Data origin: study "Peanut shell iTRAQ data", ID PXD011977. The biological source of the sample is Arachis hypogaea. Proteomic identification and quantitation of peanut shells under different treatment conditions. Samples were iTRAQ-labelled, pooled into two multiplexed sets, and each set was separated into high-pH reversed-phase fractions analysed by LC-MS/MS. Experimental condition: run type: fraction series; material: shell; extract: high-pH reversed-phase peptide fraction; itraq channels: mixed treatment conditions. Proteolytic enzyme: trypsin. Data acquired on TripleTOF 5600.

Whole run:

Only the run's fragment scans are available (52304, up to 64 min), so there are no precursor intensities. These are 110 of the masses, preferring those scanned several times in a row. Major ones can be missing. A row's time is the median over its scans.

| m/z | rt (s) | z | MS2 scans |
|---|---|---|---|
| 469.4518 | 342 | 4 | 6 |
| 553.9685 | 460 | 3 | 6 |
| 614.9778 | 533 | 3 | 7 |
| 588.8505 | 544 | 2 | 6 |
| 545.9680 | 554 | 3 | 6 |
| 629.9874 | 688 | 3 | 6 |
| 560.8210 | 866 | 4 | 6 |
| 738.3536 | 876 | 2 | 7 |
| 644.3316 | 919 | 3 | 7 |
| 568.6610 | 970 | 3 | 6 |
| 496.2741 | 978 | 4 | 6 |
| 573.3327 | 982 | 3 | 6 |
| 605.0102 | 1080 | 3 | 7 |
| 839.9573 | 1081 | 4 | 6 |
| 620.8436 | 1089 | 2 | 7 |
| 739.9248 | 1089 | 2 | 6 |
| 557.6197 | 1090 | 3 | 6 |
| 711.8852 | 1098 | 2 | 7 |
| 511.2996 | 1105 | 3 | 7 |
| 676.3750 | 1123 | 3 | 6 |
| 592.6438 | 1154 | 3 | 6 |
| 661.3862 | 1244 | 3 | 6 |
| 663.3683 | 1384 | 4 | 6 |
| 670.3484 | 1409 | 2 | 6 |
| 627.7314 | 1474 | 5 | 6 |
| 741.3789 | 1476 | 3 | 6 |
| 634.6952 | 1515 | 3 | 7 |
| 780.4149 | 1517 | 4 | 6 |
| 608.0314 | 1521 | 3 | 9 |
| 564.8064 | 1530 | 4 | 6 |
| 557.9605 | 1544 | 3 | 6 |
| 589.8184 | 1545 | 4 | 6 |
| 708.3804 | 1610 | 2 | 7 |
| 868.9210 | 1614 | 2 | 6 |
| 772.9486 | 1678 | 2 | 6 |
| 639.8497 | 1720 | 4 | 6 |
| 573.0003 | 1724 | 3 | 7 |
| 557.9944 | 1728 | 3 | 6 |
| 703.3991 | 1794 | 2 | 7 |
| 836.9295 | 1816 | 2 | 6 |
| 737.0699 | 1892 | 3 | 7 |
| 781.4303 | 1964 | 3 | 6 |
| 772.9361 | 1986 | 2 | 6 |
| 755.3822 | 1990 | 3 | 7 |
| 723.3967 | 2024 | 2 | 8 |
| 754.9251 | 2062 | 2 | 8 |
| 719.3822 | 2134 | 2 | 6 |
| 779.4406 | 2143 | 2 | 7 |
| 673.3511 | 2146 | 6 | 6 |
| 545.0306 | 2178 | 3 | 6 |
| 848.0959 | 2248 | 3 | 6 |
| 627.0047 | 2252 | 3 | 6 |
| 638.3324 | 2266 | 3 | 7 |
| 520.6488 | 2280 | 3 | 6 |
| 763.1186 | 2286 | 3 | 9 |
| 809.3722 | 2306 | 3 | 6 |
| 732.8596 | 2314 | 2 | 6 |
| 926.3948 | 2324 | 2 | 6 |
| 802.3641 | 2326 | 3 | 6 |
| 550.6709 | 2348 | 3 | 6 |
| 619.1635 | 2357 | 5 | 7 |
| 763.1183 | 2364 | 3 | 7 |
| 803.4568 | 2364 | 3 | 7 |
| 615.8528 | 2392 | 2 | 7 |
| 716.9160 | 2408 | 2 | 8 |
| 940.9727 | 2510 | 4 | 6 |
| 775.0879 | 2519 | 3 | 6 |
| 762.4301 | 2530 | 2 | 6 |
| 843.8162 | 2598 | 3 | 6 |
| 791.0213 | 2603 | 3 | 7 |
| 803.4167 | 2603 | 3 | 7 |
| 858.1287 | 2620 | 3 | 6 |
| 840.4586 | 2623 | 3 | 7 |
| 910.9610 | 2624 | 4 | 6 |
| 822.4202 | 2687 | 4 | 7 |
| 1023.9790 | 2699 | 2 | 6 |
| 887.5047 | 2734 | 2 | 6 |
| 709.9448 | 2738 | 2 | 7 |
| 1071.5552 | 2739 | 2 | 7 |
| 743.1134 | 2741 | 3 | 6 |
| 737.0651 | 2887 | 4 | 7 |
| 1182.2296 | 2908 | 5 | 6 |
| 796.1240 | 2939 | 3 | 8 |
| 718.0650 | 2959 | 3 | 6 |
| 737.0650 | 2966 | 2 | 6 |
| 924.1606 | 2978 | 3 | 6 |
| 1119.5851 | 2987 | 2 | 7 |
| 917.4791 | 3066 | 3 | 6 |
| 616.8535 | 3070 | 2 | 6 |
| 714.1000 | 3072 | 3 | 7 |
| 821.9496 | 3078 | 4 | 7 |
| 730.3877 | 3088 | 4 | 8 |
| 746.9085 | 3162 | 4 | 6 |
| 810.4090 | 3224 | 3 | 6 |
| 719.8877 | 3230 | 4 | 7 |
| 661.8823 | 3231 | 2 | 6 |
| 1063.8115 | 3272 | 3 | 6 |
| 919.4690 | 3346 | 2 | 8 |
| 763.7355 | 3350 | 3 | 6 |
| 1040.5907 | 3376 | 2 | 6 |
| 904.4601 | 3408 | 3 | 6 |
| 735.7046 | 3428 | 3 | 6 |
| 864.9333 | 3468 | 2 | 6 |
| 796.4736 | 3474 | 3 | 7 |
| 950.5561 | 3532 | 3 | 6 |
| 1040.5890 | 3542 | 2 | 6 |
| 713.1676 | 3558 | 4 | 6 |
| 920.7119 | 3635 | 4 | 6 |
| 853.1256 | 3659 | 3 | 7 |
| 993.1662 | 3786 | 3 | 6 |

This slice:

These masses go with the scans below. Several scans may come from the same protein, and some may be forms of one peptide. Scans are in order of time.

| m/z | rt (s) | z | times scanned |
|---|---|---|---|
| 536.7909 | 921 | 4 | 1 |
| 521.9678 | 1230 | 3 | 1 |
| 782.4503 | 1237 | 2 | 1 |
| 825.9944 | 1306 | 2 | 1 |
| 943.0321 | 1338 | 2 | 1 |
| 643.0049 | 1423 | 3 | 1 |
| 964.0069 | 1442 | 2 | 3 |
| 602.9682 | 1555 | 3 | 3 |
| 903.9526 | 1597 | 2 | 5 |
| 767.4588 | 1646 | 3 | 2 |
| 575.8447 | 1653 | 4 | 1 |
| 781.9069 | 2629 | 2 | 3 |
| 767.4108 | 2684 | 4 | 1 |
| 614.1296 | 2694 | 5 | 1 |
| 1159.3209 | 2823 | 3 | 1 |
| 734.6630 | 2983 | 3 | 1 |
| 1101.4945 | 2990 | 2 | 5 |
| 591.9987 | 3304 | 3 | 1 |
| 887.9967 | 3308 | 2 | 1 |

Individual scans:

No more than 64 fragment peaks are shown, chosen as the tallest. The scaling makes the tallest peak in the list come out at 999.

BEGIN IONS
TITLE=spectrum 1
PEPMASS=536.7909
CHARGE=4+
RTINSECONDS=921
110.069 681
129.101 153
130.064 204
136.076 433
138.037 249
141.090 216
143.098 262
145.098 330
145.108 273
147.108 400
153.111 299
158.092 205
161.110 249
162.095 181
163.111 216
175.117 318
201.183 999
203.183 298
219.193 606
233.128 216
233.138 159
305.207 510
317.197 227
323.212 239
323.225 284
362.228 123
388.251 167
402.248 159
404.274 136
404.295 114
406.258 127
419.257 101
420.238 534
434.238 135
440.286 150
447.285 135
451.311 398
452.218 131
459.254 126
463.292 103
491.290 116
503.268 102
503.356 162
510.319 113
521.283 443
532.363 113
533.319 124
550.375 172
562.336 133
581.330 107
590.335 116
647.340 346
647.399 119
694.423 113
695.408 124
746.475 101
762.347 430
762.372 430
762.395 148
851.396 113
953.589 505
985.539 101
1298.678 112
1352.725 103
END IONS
Best candidate: [iTRAQ8plex]-TDK[iTRAQ8plex]PYGINGGMNLR
Estimated confidence: 90%
Alternatives: nothing close
Source protein: Photosystem II 10 kDa polypeptide, chloroplastic (Q2PXN6)
Annotation: y1 +R (175.12) | y3 +NL (402.25) | y6 +GGM (647.34) | b1 +[iTRAQ8plex]-T (406.26) | b2 +D (521.28) | b3 +K[iTRAQ8plex] (953.59) | b13^2+ (985.54) | y1-NH3 (158.09) | b2-H2O (503.27) | imm(Y) (136.08)

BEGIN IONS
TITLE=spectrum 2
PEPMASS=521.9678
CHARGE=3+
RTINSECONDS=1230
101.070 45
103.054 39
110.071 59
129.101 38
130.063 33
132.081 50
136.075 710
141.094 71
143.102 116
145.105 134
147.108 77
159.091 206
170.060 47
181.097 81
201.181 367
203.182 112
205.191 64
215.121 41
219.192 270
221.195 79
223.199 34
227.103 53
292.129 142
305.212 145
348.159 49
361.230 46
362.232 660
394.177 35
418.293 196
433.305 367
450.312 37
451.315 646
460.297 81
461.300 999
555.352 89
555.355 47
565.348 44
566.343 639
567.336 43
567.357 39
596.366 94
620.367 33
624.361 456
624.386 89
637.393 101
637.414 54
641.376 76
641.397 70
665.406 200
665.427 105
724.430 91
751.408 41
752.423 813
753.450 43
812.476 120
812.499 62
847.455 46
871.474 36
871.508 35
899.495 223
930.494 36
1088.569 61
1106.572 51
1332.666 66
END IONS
Best candidate: [iTRAQ8plex]-GVYQFVDK[iTRAQ8plex]
Estimated confidence: 99%
Alternatives: nothing close
Source protein: Photosystem II 10 kDa polypeptide, chloroplastic (Q2PXN6)
Annotation: y1 +K[iTRAQ8plex] (451.32) | y2 +D (566.34) | y3 +V (665.41) | y4 +F (812.48) | b1 +[iTRAQ8plex]-G (362.23) | b2 +V (461.30) | b3 +Y (624.36) | b4 +Q (752.42) | b5 +F (899.50) | a2 (433.31) | a3 (596.37) | a4 (724.43) | YQ internal (292.13) | imm(Q) (101.07) | imm(Y) (136.08) | whole tag (305.21)

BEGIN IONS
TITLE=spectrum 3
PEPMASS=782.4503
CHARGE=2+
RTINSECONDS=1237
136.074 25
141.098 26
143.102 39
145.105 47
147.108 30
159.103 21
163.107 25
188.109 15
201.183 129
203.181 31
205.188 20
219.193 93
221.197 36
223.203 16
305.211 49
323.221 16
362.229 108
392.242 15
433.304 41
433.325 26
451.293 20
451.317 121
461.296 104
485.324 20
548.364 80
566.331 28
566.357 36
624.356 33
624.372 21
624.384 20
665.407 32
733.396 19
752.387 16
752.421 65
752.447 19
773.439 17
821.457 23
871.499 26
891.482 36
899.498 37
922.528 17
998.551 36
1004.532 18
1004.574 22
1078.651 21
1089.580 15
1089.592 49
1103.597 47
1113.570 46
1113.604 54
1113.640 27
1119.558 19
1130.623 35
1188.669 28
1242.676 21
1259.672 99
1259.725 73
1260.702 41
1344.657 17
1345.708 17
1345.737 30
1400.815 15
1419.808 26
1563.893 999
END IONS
The same neutral mass as scan 2, at another charge and at about the same time. The peaks in common include that scan's b1, b2, b3, b4, b5, y1, y2 and y3.
Best candidate: [iTRAQ8plex]-GVYQFVDK[iTRAQ8plex]
Estimated confidence: 99%
Alternatives: nothing close
Source protein: Photosystem II 10 kDa polypeptide, chloroplastic (Q2PXN6)
Annotation: y1 +K[iTRAQ8plex] (451.32) | y2 +D (566.33) | y3 +V (665.41) | y6 +YQF (1103.60) | b1 +[iTRAQ8plex]-G (362.23) | b2 +V (461.30) | b3 +Y (624.37) | b4 +Q (752.42) | b5 +F (899.50) | b6 +V (998.55) | b7 +D (1113.60) | y5-H2O (922.53) | a2 (433.30) | a5 (871.50) | p-H2O^2+ (773.44) | p (1563.89) | imm(Y) (136.07) | whole tag (305.21)

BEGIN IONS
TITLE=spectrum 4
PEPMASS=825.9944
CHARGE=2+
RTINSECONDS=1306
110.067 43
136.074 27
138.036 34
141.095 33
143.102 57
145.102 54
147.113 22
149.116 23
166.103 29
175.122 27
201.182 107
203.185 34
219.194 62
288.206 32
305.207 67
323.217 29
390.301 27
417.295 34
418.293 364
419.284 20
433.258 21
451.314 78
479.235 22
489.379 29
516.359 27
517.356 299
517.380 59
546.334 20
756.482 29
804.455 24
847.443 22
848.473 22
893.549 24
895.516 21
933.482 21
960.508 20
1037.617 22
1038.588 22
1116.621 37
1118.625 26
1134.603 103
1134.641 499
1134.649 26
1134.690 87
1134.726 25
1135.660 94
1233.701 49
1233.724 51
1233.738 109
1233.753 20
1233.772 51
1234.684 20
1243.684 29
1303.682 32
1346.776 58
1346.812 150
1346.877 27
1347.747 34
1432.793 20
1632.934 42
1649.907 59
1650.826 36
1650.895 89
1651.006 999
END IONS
Best candidate: unidentified

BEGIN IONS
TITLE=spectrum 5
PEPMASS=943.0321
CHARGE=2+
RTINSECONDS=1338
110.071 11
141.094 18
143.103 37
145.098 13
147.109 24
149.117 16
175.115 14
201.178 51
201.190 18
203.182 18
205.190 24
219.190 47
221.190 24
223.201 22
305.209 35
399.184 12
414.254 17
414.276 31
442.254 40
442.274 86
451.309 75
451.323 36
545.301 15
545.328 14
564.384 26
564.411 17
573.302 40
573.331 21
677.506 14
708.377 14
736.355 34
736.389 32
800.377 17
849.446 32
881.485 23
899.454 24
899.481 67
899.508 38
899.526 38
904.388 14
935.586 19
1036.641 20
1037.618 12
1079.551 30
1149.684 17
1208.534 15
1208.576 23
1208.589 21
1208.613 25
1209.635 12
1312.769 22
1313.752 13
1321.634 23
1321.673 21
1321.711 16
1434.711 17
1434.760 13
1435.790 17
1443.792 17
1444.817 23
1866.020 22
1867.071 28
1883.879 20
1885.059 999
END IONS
Best candidate: [iTRAQ8plex]-HMYLTEEILK[iTRAQ8plex]
Estimated confidence: 99%
Alternatives: nothing close
Source protein: Stilbene synthase 3 (P51069)
Annotation: y1 +K[iTRAQ8plex] (451.32) | y2 +L (564.41) | y5 +EEI (935.59) | y7 +LT (1149.68) | y8 +Y (1312.77) | y9 +M (1443.79) | b1 +[iTRAQ8plex]-H (442.27) | b2 +M (573.30) | b3 +Y (736.39) | b4 +L (849.45) | b6 +TE (1079.55) | b7 +E (1208.59) | b8 +I (1321.67) | b9 +L (1434.76) | a1 (414.28) | a2 (545.33) | a3 (708.38) | imm(H) (110.07)

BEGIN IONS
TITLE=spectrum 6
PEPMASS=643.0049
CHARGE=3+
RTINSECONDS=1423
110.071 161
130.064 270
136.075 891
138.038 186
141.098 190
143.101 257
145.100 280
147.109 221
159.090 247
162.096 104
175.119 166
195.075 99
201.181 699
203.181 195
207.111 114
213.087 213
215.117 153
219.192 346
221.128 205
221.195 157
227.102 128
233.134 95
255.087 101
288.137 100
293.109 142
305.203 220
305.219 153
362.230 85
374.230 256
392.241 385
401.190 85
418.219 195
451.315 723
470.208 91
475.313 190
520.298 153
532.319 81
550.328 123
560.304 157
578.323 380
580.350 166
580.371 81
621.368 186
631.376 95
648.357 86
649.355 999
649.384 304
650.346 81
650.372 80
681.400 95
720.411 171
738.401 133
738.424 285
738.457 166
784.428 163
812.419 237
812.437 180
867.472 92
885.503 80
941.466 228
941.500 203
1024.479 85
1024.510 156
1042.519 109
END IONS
Best candidate: [iTRAQ8plex]-SWAYETFGTEK[iTRAQ8plex]
Estimated confidence: 99%
Alternatives: nothing close
Source protein: Uncharacterized protein (Ahy_A07g033568, A0A445C9V3)
Annotation: y1 +K[iTRAQ8plex] (451.32) | y2 +E (580.37) | y3 +T (681.40) | y4 +G (738.42) | y5 +F (885.50) | b1 +[iTRAQ8plex]-S (392.24) | b2 +W (578.32) | b3 +A (649.36) | b4 +Y (812.42) | b5 +E (941.47) | b6 +T (1042.52) | y4-H2O (720.41) | y5-H2O (867.47) | b2-H2O (560.30) | b6-H2O (1024.51) | a2 (550.33) | a3 (621.37) | a4 (784.43) | YE internal (293.11) | imm(Y) (136.08) | imm(W) (159.09)

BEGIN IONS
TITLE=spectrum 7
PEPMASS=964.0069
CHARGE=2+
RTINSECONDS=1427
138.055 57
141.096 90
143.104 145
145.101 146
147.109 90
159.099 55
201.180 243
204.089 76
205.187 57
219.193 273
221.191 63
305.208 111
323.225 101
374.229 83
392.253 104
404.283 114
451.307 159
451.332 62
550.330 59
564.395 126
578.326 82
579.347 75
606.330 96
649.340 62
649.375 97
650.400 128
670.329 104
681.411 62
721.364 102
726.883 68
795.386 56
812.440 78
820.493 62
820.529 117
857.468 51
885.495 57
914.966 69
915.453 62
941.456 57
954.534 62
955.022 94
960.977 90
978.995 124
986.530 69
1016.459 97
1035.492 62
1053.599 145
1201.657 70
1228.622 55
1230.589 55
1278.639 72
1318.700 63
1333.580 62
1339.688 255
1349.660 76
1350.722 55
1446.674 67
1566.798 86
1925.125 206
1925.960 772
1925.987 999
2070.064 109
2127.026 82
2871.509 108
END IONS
The same neutral mass as scan 6, at another charge and at about the same time. Recurring here: that scan's b2, b5, y3 and y5.
Best candidate: [iTRAQ8plex]-SWAYETFGTEK[iTRAQ8plex]
Estimated confidence: 90%
Alternatives: nothing close
Source protein: Uncharacterized protein (Ahy_A07g033568, A0A445C9V3)
Annotation: y3 +TEK[iTRAQ8plex] (681.41) | y5 +FG (885.50) | y6 +T (986.53) | y8 +YE (1278.64) | b2 +[iTRAQ8plex]-SW (578.33) | b4 +AY (812.44) | b5 +E (941.46) | a2 (550.33)

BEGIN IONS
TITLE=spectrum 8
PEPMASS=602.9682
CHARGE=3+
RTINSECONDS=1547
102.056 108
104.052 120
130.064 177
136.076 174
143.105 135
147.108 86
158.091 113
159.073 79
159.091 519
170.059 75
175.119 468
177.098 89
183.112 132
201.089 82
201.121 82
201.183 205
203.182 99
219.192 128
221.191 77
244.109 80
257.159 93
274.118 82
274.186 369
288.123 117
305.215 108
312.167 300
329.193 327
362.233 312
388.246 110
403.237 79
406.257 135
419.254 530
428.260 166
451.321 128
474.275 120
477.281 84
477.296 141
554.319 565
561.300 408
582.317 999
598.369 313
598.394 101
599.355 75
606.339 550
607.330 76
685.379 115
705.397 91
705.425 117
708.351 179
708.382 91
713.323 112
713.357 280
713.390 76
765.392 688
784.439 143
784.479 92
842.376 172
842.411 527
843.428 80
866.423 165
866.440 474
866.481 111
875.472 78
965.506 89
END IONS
Best candidate: [iTRAQ8plex]-GGYMEVTGFSAEVR
Estimated confidence: 99%
Alternatives: nothing close
Source protein: alanine transaminase (Ahy_A02g009562, A0A445EHH3)
Annotation: y1 +R (175.12) | y2 +V (274.19) | y3 +E (403.24) | y4 +A (474.28) | y5 +S (561.30) | y7 +GF (765.39) | y8 +T (866.44) | y9 +V (965.51) | b1 +[iTRAQ8plex]-G (362.23) | b2 +G (419.25) | b3 +Y (582.32) | b4 +M (713.36) | b5 +E (842.41) | y1-NH3 (158.09) | y2-NH3 (257.16) | a3 (554.32) | AE internal (201.09) | imm(E) (102.06) | imm(M) (104.05) | imm(Y) (136.08) | whole tag (305.22)
Probably mixed in: [iTRAQ8plex]-TAEVSTEWGIVPGR [z=3] - y3 (329.19) | y4 (428.26) | b2 (477.30) | y6 (598.37) | b3 (606.34)

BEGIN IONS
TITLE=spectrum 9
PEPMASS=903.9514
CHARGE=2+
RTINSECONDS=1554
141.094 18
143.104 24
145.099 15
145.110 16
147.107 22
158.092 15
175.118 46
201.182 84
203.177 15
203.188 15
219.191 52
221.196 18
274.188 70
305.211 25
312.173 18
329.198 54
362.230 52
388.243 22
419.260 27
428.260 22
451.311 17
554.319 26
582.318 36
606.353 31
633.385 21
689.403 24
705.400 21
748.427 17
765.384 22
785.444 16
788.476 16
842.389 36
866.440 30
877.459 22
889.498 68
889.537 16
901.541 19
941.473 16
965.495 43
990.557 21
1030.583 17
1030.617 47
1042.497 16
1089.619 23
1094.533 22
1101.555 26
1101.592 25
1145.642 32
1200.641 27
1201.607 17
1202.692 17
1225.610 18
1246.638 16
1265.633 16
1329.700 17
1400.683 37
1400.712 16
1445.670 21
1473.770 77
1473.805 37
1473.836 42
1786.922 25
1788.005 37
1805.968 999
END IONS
The same neutral mass as scan 8, at another charge and at about the same time. The peaks in common include scan 8's b1, b2, b3, y1, y2, y7, y8 and y9.
Best candidate: [iTRAQ8plex]-GGYMEVTGFSAEVR
Estimated confidence: 99%
Alternatives: nothing close
Source protein: alanine transaminase (Ahy_A02g009562, A0A445EHH3)
Annotation: y1 +R (175.12) | y2 +V (274.19) | y7 (765.38) | y8 +T (866.44) | y9 +V (965.50) | y10 +E (1094.53) | y11 +M (1225.61) | y13 +GY (1445.67) | b1 +[iTRAQ8plex]-G (362.23) | b2 +G (419.26) | b3 +Y (582.32) | b5 +ME (842.39) | b6 +V (941.47) | y1-NH3 (158.09) | a3 (554.32) | whole tag (305.21)
Probably mixed in: [iTRAQ8plex]-TAEVSTEWGIVPGR [z=2] - y4 (428.26) | y11 (1200.64) | b9 (1265.63) | y13 (1400.71)

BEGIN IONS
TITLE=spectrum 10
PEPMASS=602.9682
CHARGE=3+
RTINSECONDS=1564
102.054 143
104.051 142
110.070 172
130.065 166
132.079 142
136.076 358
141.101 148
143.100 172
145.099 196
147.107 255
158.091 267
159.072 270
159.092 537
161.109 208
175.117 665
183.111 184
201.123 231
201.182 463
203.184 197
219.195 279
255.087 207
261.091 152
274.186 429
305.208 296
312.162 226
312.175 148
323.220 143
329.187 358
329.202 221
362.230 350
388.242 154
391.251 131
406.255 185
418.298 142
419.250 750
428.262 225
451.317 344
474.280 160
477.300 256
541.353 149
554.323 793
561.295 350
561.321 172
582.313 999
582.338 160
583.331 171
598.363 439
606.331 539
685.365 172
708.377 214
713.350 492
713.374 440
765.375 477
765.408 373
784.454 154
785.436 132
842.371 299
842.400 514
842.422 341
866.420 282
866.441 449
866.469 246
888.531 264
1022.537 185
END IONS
The same precursor as scan 8 and at about the same time. Recurring here: scan 8's b3, b4, b5, y1, y2, y5, y7 and y8.
Best candidate: [iTRAQ8plex]-GGYMEVTGFSAEVR
Estimated confidence: 99%
Alternatives: nothing close
Source protein: alanine transaminase (Ahy_A02g009562, A0A445EHH3)
Annotation: y1 +R (175.12) | y2 +V (274.19) | y5 +SAE (561.30) | y6 +F (708.38) | y7 +G (765.38) | y8 +T (866.44) | b1 +[iTRAQ8plex]-G (362.23) | b2 +G (419.25) | b3 +Y (582.31) | b4 +M (713.35) | b5 +E (842.40) | y1-NH3 (158.09) | a2 (391.25) | a3 (554.32) | imm(E) (102.05) | imm(M) (104.05) | imm(Y) (136.08) | whole tag (305.21)

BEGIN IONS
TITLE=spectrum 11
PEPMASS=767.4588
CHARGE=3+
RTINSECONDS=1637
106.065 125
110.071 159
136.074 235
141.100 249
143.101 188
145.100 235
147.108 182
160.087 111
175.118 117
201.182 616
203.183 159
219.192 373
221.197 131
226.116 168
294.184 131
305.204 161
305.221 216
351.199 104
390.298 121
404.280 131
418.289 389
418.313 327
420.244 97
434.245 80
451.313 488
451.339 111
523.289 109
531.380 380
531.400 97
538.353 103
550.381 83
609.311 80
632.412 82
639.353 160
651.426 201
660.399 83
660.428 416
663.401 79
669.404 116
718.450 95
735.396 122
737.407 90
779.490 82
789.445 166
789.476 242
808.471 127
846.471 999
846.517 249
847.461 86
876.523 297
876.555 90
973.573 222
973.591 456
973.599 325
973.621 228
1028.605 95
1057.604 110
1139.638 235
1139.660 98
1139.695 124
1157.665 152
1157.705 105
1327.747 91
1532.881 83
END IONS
Best candidate: [iTRAQ8plex]-IIEEGPITVAPPQTVK[iTRAQ8plex]
Estimated confidence: 99%
Alternatives: nothing close
Source protein: Uncharacterized protein (Ahy_A07g033568, A0A445C9V3)
Annotation: y1 +K[iTRAQ8plex] (451.31) | y2 +V (550.38) | y3 +T (651.43) | y4 +Q (779.49) | y5 +P (876.56) | y6 +P (973.60) | b1 +[iTRAQ8plex]-I (418.29) | b2 +I (531.38) | b3 +E (660.43) | b4 +E (789.48) | b5 +G (846.47) | b8 +PIT (1157.67) | b8-H2O (1139.66) | a1 (390.30) | PPQTV internal (523.29)

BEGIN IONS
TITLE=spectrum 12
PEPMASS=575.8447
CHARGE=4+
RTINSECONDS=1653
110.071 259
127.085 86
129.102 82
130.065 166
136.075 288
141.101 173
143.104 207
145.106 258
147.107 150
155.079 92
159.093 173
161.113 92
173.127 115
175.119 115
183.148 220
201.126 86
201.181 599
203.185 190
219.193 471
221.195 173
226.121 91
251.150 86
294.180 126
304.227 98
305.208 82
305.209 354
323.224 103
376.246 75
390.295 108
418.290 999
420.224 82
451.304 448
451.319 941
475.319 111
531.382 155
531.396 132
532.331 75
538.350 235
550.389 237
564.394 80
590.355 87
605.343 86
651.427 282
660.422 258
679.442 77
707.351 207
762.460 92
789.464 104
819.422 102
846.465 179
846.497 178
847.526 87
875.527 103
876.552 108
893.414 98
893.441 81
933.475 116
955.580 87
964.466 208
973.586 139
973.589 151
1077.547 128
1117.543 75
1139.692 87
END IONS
The same neutral mass as scan 11, in a different charge state and at about the same time. Shared peaks include that scan's b2, b3, b4, y1, y2, y3, y5 and y6.
Best candidate: [iTRAQ8plex]-IIEEGPITVAPPQTVK[iTRAQ8plex]
Estimated confidence: 99%
Alternatives: nothing close
Source protein: Uncharacterized protein (Ahy_A07g033568, A0A445C9V3)
Annotation: y1 +K[iTRAQ8plex] (451.32) | y2 +V (550.39) | y3 +T (651.43) | y5 +PQ (876.55) | y6 +P (973.59) | b1 +[iTRAQ8plex]-I (418.29) | b2 +I (531.38) | b3 +E (660.42) | b4 +E (789.46) | b5 +G (846.50) | y4-NH3 (762.46) | y6-H2O (955.58) | a1 (390.30)

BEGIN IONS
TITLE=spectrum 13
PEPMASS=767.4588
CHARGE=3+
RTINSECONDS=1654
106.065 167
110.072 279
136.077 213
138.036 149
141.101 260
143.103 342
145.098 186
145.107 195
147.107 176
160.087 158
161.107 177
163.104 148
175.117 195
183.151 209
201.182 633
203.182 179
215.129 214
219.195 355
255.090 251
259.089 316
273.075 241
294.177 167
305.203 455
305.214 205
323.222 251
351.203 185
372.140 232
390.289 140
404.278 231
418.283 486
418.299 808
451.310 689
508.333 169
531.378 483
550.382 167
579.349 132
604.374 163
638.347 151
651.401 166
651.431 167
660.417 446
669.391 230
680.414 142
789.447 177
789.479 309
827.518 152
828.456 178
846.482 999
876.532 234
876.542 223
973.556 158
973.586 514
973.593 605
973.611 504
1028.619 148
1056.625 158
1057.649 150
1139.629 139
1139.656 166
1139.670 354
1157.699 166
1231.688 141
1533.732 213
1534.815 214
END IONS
Same precursor as scan 11 and at about the same time. The peaks in common include scan 11's b3, b4, b5, y1, y2, y3, y5 and y6.
Best candidate: [iTRAQ8plex]-IIEEGPITVAPPQTVK[iTRAQ8plex]
Estimated confidence: 99%
Alternatives: nothing close
Source protein: Uncharacterized protein (Ahy_A07g033568, A0A445C9V3)
Annotation: y1 +K[iTRAQ8plex] (451.31) | y2 +V (550.38) | y3 +T (651.43) | y5 +PQ (876.54) | y6 +P (973.59) | b1 +[iTRAQ8plex]-I (418.30) | b2 +I (531.38) | b3 +E (660.42) | b4 +E (789.48) | b5 +G (846.48) | b7 +PI (1056.63) | b5-H2O (828.46) | b8-H2O (1139.66) | a7 (1028.62) | PITVAP internal (579.35)

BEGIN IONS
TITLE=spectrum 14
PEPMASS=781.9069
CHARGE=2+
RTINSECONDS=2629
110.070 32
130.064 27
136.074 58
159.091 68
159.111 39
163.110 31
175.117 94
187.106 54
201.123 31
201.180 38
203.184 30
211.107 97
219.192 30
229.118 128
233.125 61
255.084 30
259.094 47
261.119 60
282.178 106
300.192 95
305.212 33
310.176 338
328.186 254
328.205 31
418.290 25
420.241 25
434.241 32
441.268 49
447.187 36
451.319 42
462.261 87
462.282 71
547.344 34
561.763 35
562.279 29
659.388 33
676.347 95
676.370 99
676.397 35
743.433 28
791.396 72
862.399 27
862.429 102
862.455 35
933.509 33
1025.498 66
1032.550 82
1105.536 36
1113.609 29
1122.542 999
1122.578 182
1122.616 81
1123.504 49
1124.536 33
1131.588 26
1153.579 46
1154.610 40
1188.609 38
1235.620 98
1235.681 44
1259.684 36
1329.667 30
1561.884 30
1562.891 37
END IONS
Best candidate: [Acetyl]-VSVLPYADVDSSLR
Estimated confidence: 99%
Alternatives: nothing close
Source protein: Pectate lyase (DS421_19g669300, A0A6B9VCX0)
Annotation: y1 +R (175.12) | y4 +SSL (462.26) | y6 +VD (676.37) | y7 +D (791.40) | y8 +A (862.43) | y9 +Y (1025.50) | y10 +P (1122.54) | y11 +L (1235.62) | b2 +[Acetyl]-VS (229.12) | b3 +V (328.19) | b4 +L (441.27) | y10-NH3 (1105.54) | b2-H2O (211.11) | b3-H2O (310.18) | a2 (201.12) | a3 (300.19) | SV-CO internal (159.11) | SV internal (187.11) | PYAD internal (447.19) | imm(Y) (136.07)

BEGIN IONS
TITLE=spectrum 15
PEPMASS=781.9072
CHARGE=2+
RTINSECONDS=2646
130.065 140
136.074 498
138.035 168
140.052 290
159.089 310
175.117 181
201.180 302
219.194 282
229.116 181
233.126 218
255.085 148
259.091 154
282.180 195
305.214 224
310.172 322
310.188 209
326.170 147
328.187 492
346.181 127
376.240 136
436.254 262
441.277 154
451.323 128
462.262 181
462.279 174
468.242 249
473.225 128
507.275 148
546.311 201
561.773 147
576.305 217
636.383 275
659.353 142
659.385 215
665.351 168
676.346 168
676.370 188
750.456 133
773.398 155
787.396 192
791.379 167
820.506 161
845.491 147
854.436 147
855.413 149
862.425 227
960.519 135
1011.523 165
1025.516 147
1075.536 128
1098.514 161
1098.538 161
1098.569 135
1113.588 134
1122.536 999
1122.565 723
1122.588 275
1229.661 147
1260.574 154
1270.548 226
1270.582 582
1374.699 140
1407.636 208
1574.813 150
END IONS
Same precursor as scan 14 and at about the same time. The peaks in common include that scan's b3, b4, y1, y4, y6, y7, y8 and y10.
Best candidate: [Acetyl]-VSVLPYADVDSSLR
Estimated confidence: 99%
Alternatives: nothing close
Source protein: Pectate lyase (DS421_19g669300, A0A6B9VCX0)
Annotation: y1 +R (175.12) | y4 +SSL (462.26) | y6 +VD (676.37) | y7 +D (791.38) | y8 +A (862.43) | y10 +PY (1122.54) | y10^2+ (561.77) | b2 +[Acetyl]-VS (229.12) | b3 +V (328.19) | b4 +L (441.28) | b3-H2O (310.17) | p-NH3^2+ (773.40) | imm(Y) (136.07)

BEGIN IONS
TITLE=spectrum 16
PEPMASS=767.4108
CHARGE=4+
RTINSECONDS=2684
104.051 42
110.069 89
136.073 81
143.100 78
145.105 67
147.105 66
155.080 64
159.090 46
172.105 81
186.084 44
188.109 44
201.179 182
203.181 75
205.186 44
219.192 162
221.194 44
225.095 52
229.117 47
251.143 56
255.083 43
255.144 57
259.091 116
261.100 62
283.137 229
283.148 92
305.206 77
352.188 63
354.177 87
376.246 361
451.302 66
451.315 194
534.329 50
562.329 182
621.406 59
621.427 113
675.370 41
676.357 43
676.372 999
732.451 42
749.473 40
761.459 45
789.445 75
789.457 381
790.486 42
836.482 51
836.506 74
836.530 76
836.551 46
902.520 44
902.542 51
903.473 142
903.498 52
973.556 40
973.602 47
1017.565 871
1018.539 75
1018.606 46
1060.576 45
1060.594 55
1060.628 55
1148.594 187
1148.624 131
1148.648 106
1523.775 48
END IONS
Best candidate: [iTRAQ8plex]-AWNIIDMIPGQATGAYSHSQGIK[iTRAQ8plex]
Estimated confidence: 99%
Alternatives: nothing close
Source protein: alanine transaminase (Ahy_A02g009562, A0A445EHH3)
Annotation: y1 +K[iTRAQ8plex] (451.32) | y3 +GI (621.43) | y4 +Q (749.47) | y5 +S (836.51) | y6 +H (973.56) | y7 +S (1060.59) | y15^2+ (903.47) | b1 +[iTRAQ8plex]-A (376.25) | b2 +W (562.33) | b3 +N (676.37) | b4 +I (789.46) | b5 +I (902.54) | b6 +D (1017.57) | b7 +M (1148.59) | y4-NH3 (732.45) | a2 (534.33) | a4 (761.46) | PG internal (155.08) | SH internal (225.10) | ID internal (229.12) | PGQ internal (283.14) | PGQA internal (354.18) | imm(M) (104.05) | imm(H) (110.07) | imm(Y) (136.07) | imm(W) (159.09)

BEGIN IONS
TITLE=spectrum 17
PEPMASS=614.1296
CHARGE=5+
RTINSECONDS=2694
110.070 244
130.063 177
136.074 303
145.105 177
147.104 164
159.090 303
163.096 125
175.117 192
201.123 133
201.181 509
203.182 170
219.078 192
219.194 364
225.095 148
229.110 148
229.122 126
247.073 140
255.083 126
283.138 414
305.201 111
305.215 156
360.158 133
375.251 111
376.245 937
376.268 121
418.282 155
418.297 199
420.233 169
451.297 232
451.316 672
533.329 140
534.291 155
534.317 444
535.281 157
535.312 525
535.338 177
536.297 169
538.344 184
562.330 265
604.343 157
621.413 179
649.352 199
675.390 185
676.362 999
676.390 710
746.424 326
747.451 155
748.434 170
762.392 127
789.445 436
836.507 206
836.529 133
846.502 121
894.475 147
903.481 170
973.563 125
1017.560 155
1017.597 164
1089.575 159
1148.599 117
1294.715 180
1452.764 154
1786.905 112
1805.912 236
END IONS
The same neutral mass as scan 16, at another charge and at about the same time. Shared peaks include that scan's b4, b6, b7, y1, y3, y5, y6 and y15^2+.
Best candidate: [iTRAQ8plex]-AWNIIDMIPGQATGAYSHSQGIK[iTRAQ8plex]
Estimated confidence: 99%
Alternatives: nothing close
Source protein: alanine transaminase (Ahy_A02g009562, A0A445EHH3)
Annotation: y1 +K[iTRAQ8plex] (451.32) | y3 +GI (621.41) | y4^2+ +Q (375.25) | y5 +S (836.51) | y6 +H (973.56) | y9 +AYS (1294.72) | y11 +TG (1452.76) | y12^2+ +A (762.39) | y15 +PGQ (1805.91) | y15^2+ (903.48) | b1 +[iTRAQ8plex]-A (376.25) | b2 +W (562.33) | b3 +N (676.36) | b4 +I (789.45) | b6 +ID (1017.56) | b7 +M (1148.60) | y15-H2O^2+ (894.48) | PGQ internal (283.14) | IDM internal (360.16) | imm(H) (110.07) | imm(Y) (136.07) | imm(W) (159.09)

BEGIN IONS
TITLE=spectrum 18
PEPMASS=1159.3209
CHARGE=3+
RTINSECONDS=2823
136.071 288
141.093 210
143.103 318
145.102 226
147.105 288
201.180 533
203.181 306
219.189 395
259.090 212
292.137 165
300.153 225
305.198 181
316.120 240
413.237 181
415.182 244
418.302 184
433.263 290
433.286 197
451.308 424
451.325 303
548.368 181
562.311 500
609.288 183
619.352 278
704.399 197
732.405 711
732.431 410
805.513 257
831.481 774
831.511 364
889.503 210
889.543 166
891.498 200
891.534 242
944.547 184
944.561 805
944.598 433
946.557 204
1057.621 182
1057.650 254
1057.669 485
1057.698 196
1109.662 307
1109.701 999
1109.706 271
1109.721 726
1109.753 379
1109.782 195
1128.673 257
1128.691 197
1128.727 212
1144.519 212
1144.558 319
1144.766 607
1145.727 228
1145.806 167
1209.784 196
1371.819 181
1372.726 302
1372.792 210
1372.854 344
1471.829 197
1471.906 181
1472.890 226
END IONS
Best candidate: [iTRAQ8plex]-QEGLVLLADEVYQENVYVPEK[iTRAQ8plex]K[iTRAQ8plex]
Estimated confidence: 99%
Alternatives: nothing close
Source protein: alanine transaminase (Ahy_A02g009562, A0A445EHH3)
Annotation: y1 +K[iTRAQ8plex] (451.33) | y4 +PEK[iTRAQ8plex] (1109.72) | y6 +YV (1371.82) | y18^2+ (1372.79) | b1 +[iTRAQ8plex]-Q (433.26) | b2 +E (562.31) | b4 +GL (732.43) | b5 +V (831.48) | b6 +L (944.56) | b7 +L (1057.65) | b8 +A (1128.69) | b11 +DEV (1471.83) | EGL internal (300.15) | LLAD internal (413.24) | ADEV internal (415.18)

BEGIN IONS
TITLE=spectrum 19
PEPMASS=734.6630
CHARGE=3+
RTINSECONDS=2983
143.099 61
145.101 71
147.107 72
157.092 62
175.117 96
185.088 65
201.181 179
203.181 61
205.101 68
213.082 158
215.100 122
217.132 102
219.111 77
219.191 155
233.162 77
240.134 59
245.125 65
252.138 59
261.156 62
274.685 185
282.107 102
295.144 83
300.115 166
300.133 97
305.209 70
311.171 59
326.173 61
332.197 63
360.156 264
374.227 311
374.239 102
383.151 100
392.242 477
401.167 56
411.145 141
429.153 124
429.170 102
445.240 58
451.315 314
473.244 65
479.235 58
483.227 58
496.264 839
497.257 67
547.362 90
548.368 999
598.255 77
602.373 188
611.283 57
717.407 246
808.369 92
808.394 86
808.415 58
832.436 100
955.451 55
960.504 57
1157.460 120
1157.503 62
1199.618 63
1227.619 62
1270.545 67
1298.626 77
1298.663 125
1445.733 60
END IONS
Best candidate: [Acetyl]-ATMNPFDLLSDDTQDPSHR
Estimated confidence: 90%
Alternatives: nothing close
Source protein: Hyaluronan/mRNA-binding protein domain-containing protein (Ahy_B09g099458, A0A444XTS4)
Annotation: y1 +R (175.12) | y4 +PSH (496.26) | y5 +D (611.28) | y10 (1157.46) | y11 +L (1270.55) | b2 +[Acetyl]-AT (215.10) | y2-NH3 (295.14) | y4-NH3 (479.24)

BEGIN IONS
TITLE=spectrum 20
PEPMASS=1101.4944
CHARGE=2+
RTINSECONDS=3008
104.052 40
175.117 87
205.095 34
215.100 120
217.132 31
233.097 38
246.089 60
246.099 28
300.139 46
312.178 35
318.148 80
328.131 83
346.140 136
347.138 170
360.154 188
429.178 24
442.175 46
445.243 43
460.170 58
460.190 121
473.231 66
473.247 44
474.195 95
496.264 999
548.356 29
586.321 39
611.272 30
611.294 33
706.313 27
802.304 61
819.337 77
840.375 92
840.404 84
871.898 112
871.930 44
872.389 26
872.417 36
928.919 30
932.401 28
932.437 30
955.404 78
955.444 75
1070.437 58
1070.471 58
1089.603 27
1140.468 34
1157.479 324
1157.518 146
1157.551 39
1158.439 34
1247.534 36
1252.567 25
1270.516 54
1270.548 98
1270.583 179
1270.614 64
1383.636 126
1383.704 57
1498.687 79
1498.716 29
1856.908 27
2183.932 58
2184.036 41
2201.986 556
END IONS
The same neutral mass as scan 19, in a different charge state and at about the same time. Recurring here: that scan's b2, y1, y4, y5 and y10.
Best candidate: [Acetyl]-ATMNPFDLLSDDTQDPSHR
Estimated confidence: 99%
Alternatives: nothing close
Source protein: Hyaluronan/mRNA-binding protein domain-containing protein (Ahy_B09g099458, A0A444XTS4)
Annotation: y1 +R (175.12) | y2 +H (312.18) | y4 +PS (496.26) | y5 +D (611.29) | y7 +TQ (840.40) | y8 +D (955.40) | y9 +D (1070.44) | y10 +S (1157.48) | y11 +L (1270.58) | y12 +L (1383.64) | y13 +D (1498.69) | y15^2+ +PF (871.90) | y16^2+ +N (928.92) | b2 +[Acetyl]-AT (215.10) | b3 +M (346.14) | b4 +N (460.19) | b7 +PFD (819.34) | b8 +L (932.40) | y10-NH3 (1140.47) | y11-H2O (1252.57) | b3-H2O (328.13) | b4-H2O (442.18) | b7-NH3 (802.30) | a3 (318.15) | MN internal (246.09) | TMN internal (347.14) | PFD internal (360.15) | NPFD internal (474.20) | PFDLL internal (586.32) | imm(M) (104.05)

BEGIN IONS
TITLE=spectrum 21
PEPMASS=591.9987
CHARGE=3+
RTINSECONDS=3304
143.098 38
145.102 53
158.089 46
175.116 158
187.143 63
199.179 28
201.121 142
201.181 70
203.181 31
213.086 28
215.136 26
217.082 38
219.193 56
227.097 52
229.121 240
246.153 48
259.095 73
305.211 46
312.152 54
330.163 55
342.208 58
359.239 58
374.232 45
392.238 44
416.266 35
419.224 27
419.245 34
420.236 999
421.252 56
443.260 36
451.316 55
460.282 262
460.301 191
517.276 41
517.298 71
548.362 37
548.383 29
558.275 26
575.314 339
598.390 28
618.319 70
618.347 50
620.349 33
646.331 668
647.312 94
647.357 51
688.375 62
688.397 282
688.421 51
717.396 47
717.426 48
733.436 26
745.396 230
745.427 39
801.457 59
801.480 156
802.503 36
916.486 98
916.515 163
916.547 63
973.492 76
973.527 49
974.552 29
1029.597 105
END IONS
Best candidate: [iTRAQ8plex]-DPEVIDILDTLAR
Estimated confidence: 99%
Alternatives: nothing close
Source protein: UspA domain-containing protein (Ahy_A07g032222, A0A445C6I5)
Annotation: y1 +R (175.12) | y2 +A (246.15) | y3 +L (359.24) | y4 +T (460.28) | y5 +D (575.31) | y6 +L (688.40) | y7 +I (801.48) | y8 +D (916.52) | y9 +I (1029.60) | b1 +[iTRAQ8plex]-D (420.24) | b2 +P (517.30) | b3 +E (646.33) | b4 +V (745.40) | b6 +ID (973.53) | y1-NH3 (158.09) | y3-NH3 (342.21) | y4-NH3 (443.26) | y11-H2O^2+ (620.35) | a1 (392.24) | a3 (618.35) | DT internal (217.08) | LDT-H2O internal (312.15) | LDT internal (330.16) | whole tag (305.21)

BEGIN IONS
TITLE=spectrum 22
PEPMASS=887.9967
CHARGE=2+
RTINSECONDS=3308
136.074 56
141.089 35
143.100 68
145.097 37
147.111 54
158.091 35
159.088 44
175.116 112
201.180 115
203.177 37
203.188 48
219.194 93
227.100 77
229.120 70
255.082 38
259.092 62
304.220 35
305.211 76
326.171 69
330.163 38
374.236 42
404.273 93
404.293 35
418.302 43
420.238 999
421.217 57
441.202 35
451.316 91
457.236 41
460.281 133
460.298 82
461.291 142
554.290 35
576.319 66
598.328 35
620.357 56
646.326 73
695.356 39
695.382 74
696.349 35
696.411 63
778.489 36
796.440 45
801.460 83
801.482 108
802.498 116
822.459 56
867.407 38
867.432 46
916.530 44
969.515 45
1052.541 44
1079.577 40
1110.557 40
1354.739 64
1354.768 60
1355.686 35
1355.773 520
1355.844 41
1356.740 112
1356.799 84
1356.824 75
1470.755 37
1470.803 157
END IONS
Best candidate: [iTRAQ8plex]-DPEVIDILDTLAR with an M+1 precursor
Estimated confidence: 40%
Alternatives: other 60%
Source protein: UspA domain-containing protein (Ahy_A07g032222, A0A445C6I5), if the peptide is right
Annotation: y1 +R (175.12) | y4 +TLA (460.28) | y7 +ILD (801.48) | y12 (1354.77) | b1 +[iTRAQ8plex]-D (420.24) | b3 +PE (646.33) | y1-NH3 (158.09) | y11-H2O^2+ (620.36) | PEV internal (326.17) | LDT internal (330.16) | whole tag (305.21) | y12 isotope (1355.77)

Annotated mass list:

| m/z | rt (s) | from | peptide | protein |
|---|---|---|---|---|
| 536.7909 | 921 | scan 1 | [iTRAQ8plex]-TDK[iTRAQ8plex]PYGINGGMNLR | Photosystem II 10 kDa polypeptide, chloroplastic (Q2PXN6) |
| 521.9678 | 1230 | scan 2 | [iTRAQ8plex]-GVYQFVDK[iTRAQ8plex] | Photosystem II 10 kDa polypeptide, chloroplastic (Q2PXN6) |
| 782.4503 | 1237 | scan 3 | [iTRAQ8plex]-GVYQFVDK[iTRAQ8plex] | Photosystem II 10 kDa polypeptide, chloroplastic (Q2PXN6) |
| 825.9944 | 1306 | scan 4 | unknown | - |
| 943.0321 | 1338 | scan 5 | [iTRAQ8plex]-HMYLTEEILK[iTRAQ8plex] | Stilbene synthase 3 (P51069) |
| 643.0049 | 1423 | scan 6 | [iTRAQ8plex]-SWAYETFGTEK[iTRAQ8plex] | Uncharacterized protein (A0A445C9V3) |
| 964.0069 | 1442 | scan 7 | [iTRAQ8plex]-SWAYETFGTEK[iTRAQ8plex] | Uncharacterized protein (A0A445C9V3) |
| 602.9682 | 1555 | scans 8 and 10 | [iTRAQ8plex]-GGYMEVTGFSAEVR | alanine transaminase (A0A445EHH3) |
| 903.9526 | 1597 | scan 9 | [iTRAQ8plex]-GGYMEVTGFSAEVR | alanine transaminase (A0A445EHH3) |
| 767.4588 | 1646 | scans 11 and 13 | [iTRAQ8plex]-IIEEGPITVAPPQTVK[iTRAQ8plex] | Uncharacterized protein (A0A445C9V3) |
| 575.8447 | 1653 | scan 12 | [iTRAQ8plex]-IIEEGPITVAPPQTVK[iTRAQ8plex] | Uncharacterized protein (A0A445C9V3) |
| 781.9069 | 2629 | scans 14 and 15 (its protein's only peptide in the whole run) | [Acetyl]-VSVLPYADVDSSLR | Pectate lyase (A0A6B9VCX0) (rests on one peptide) |
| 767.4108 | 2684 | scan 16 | [iTRAQ8plex]-AWNIIDMIPGQATGAYSHSQGIK[iTRAQ8plex] | alanine transaminase (A0A445EHH3) |
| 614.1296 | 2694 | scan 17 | [iTRAQ8plex]-AWNIIDMIPGQATGAYSHSQGIK[iTRAQ8plex] | alanine transaminase (A0A445EHH3) |
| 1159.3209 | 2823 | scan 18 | [iTRAQ8plex]-QEGLVLLADEVYQENVYVPEK[iTRAQ8plex]K[iTRAQ8plex] | alanine transaminase (A0A445EHH3) |
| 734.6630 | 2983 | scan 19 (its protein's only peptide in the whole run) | [Acetyl]-ATMNPFDLLSDDTQDPSHR | Hyaluronan/mRNA-binding protein domain-containing protein (A0A444XTS4) (rests on one peptide) |
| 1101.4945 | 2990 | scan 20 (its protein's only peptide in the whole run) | [Acetyl]-ATMNPFDLLSDDTQDPSHR | Hyaluronan/mRNA-binding protein domain-containing protein (A0A444XTS4) (rests on one peptide) |
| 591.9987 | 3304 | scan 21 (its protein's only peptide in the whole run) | [iTRAQ8plex]-DPEVIDILDTLAR | UspA domain-containing protein (A0A445C6I5) (rests on one peptide) |
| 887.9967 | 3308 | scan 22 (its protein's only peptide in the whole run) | [iTRAQ8plex]-DPEVIDILDTLAR with an M+1 precursor (only a guess) | UspA domain-containing protein (A0A445C6I5), if the peptide is right (rests on one peptide) |

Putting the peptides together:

- Scans 1, 2 and 3: 2 peptides of Photosystem II 10 kDa polypeptide, chloroplastic (Q2PXN6). These scans cover residues 38-51 and 65-72 of its 129 residues.
- Scans 6, 7, 11, 12 and 13: 2 peptides of Uncharacterized protein (Ahy_A07g033568, A0A445C9V3). These scans cover residues 60-70 and 303-318 of its 2263 residues.
- Scans 8, 9, 10, 16, 17 and 18: 3 peptides of alanine transaminase (Ahy_A02g009562, A0A445EHH3). These scans cover residues 168-190, 321-342 and 380-393 of its 553 residues.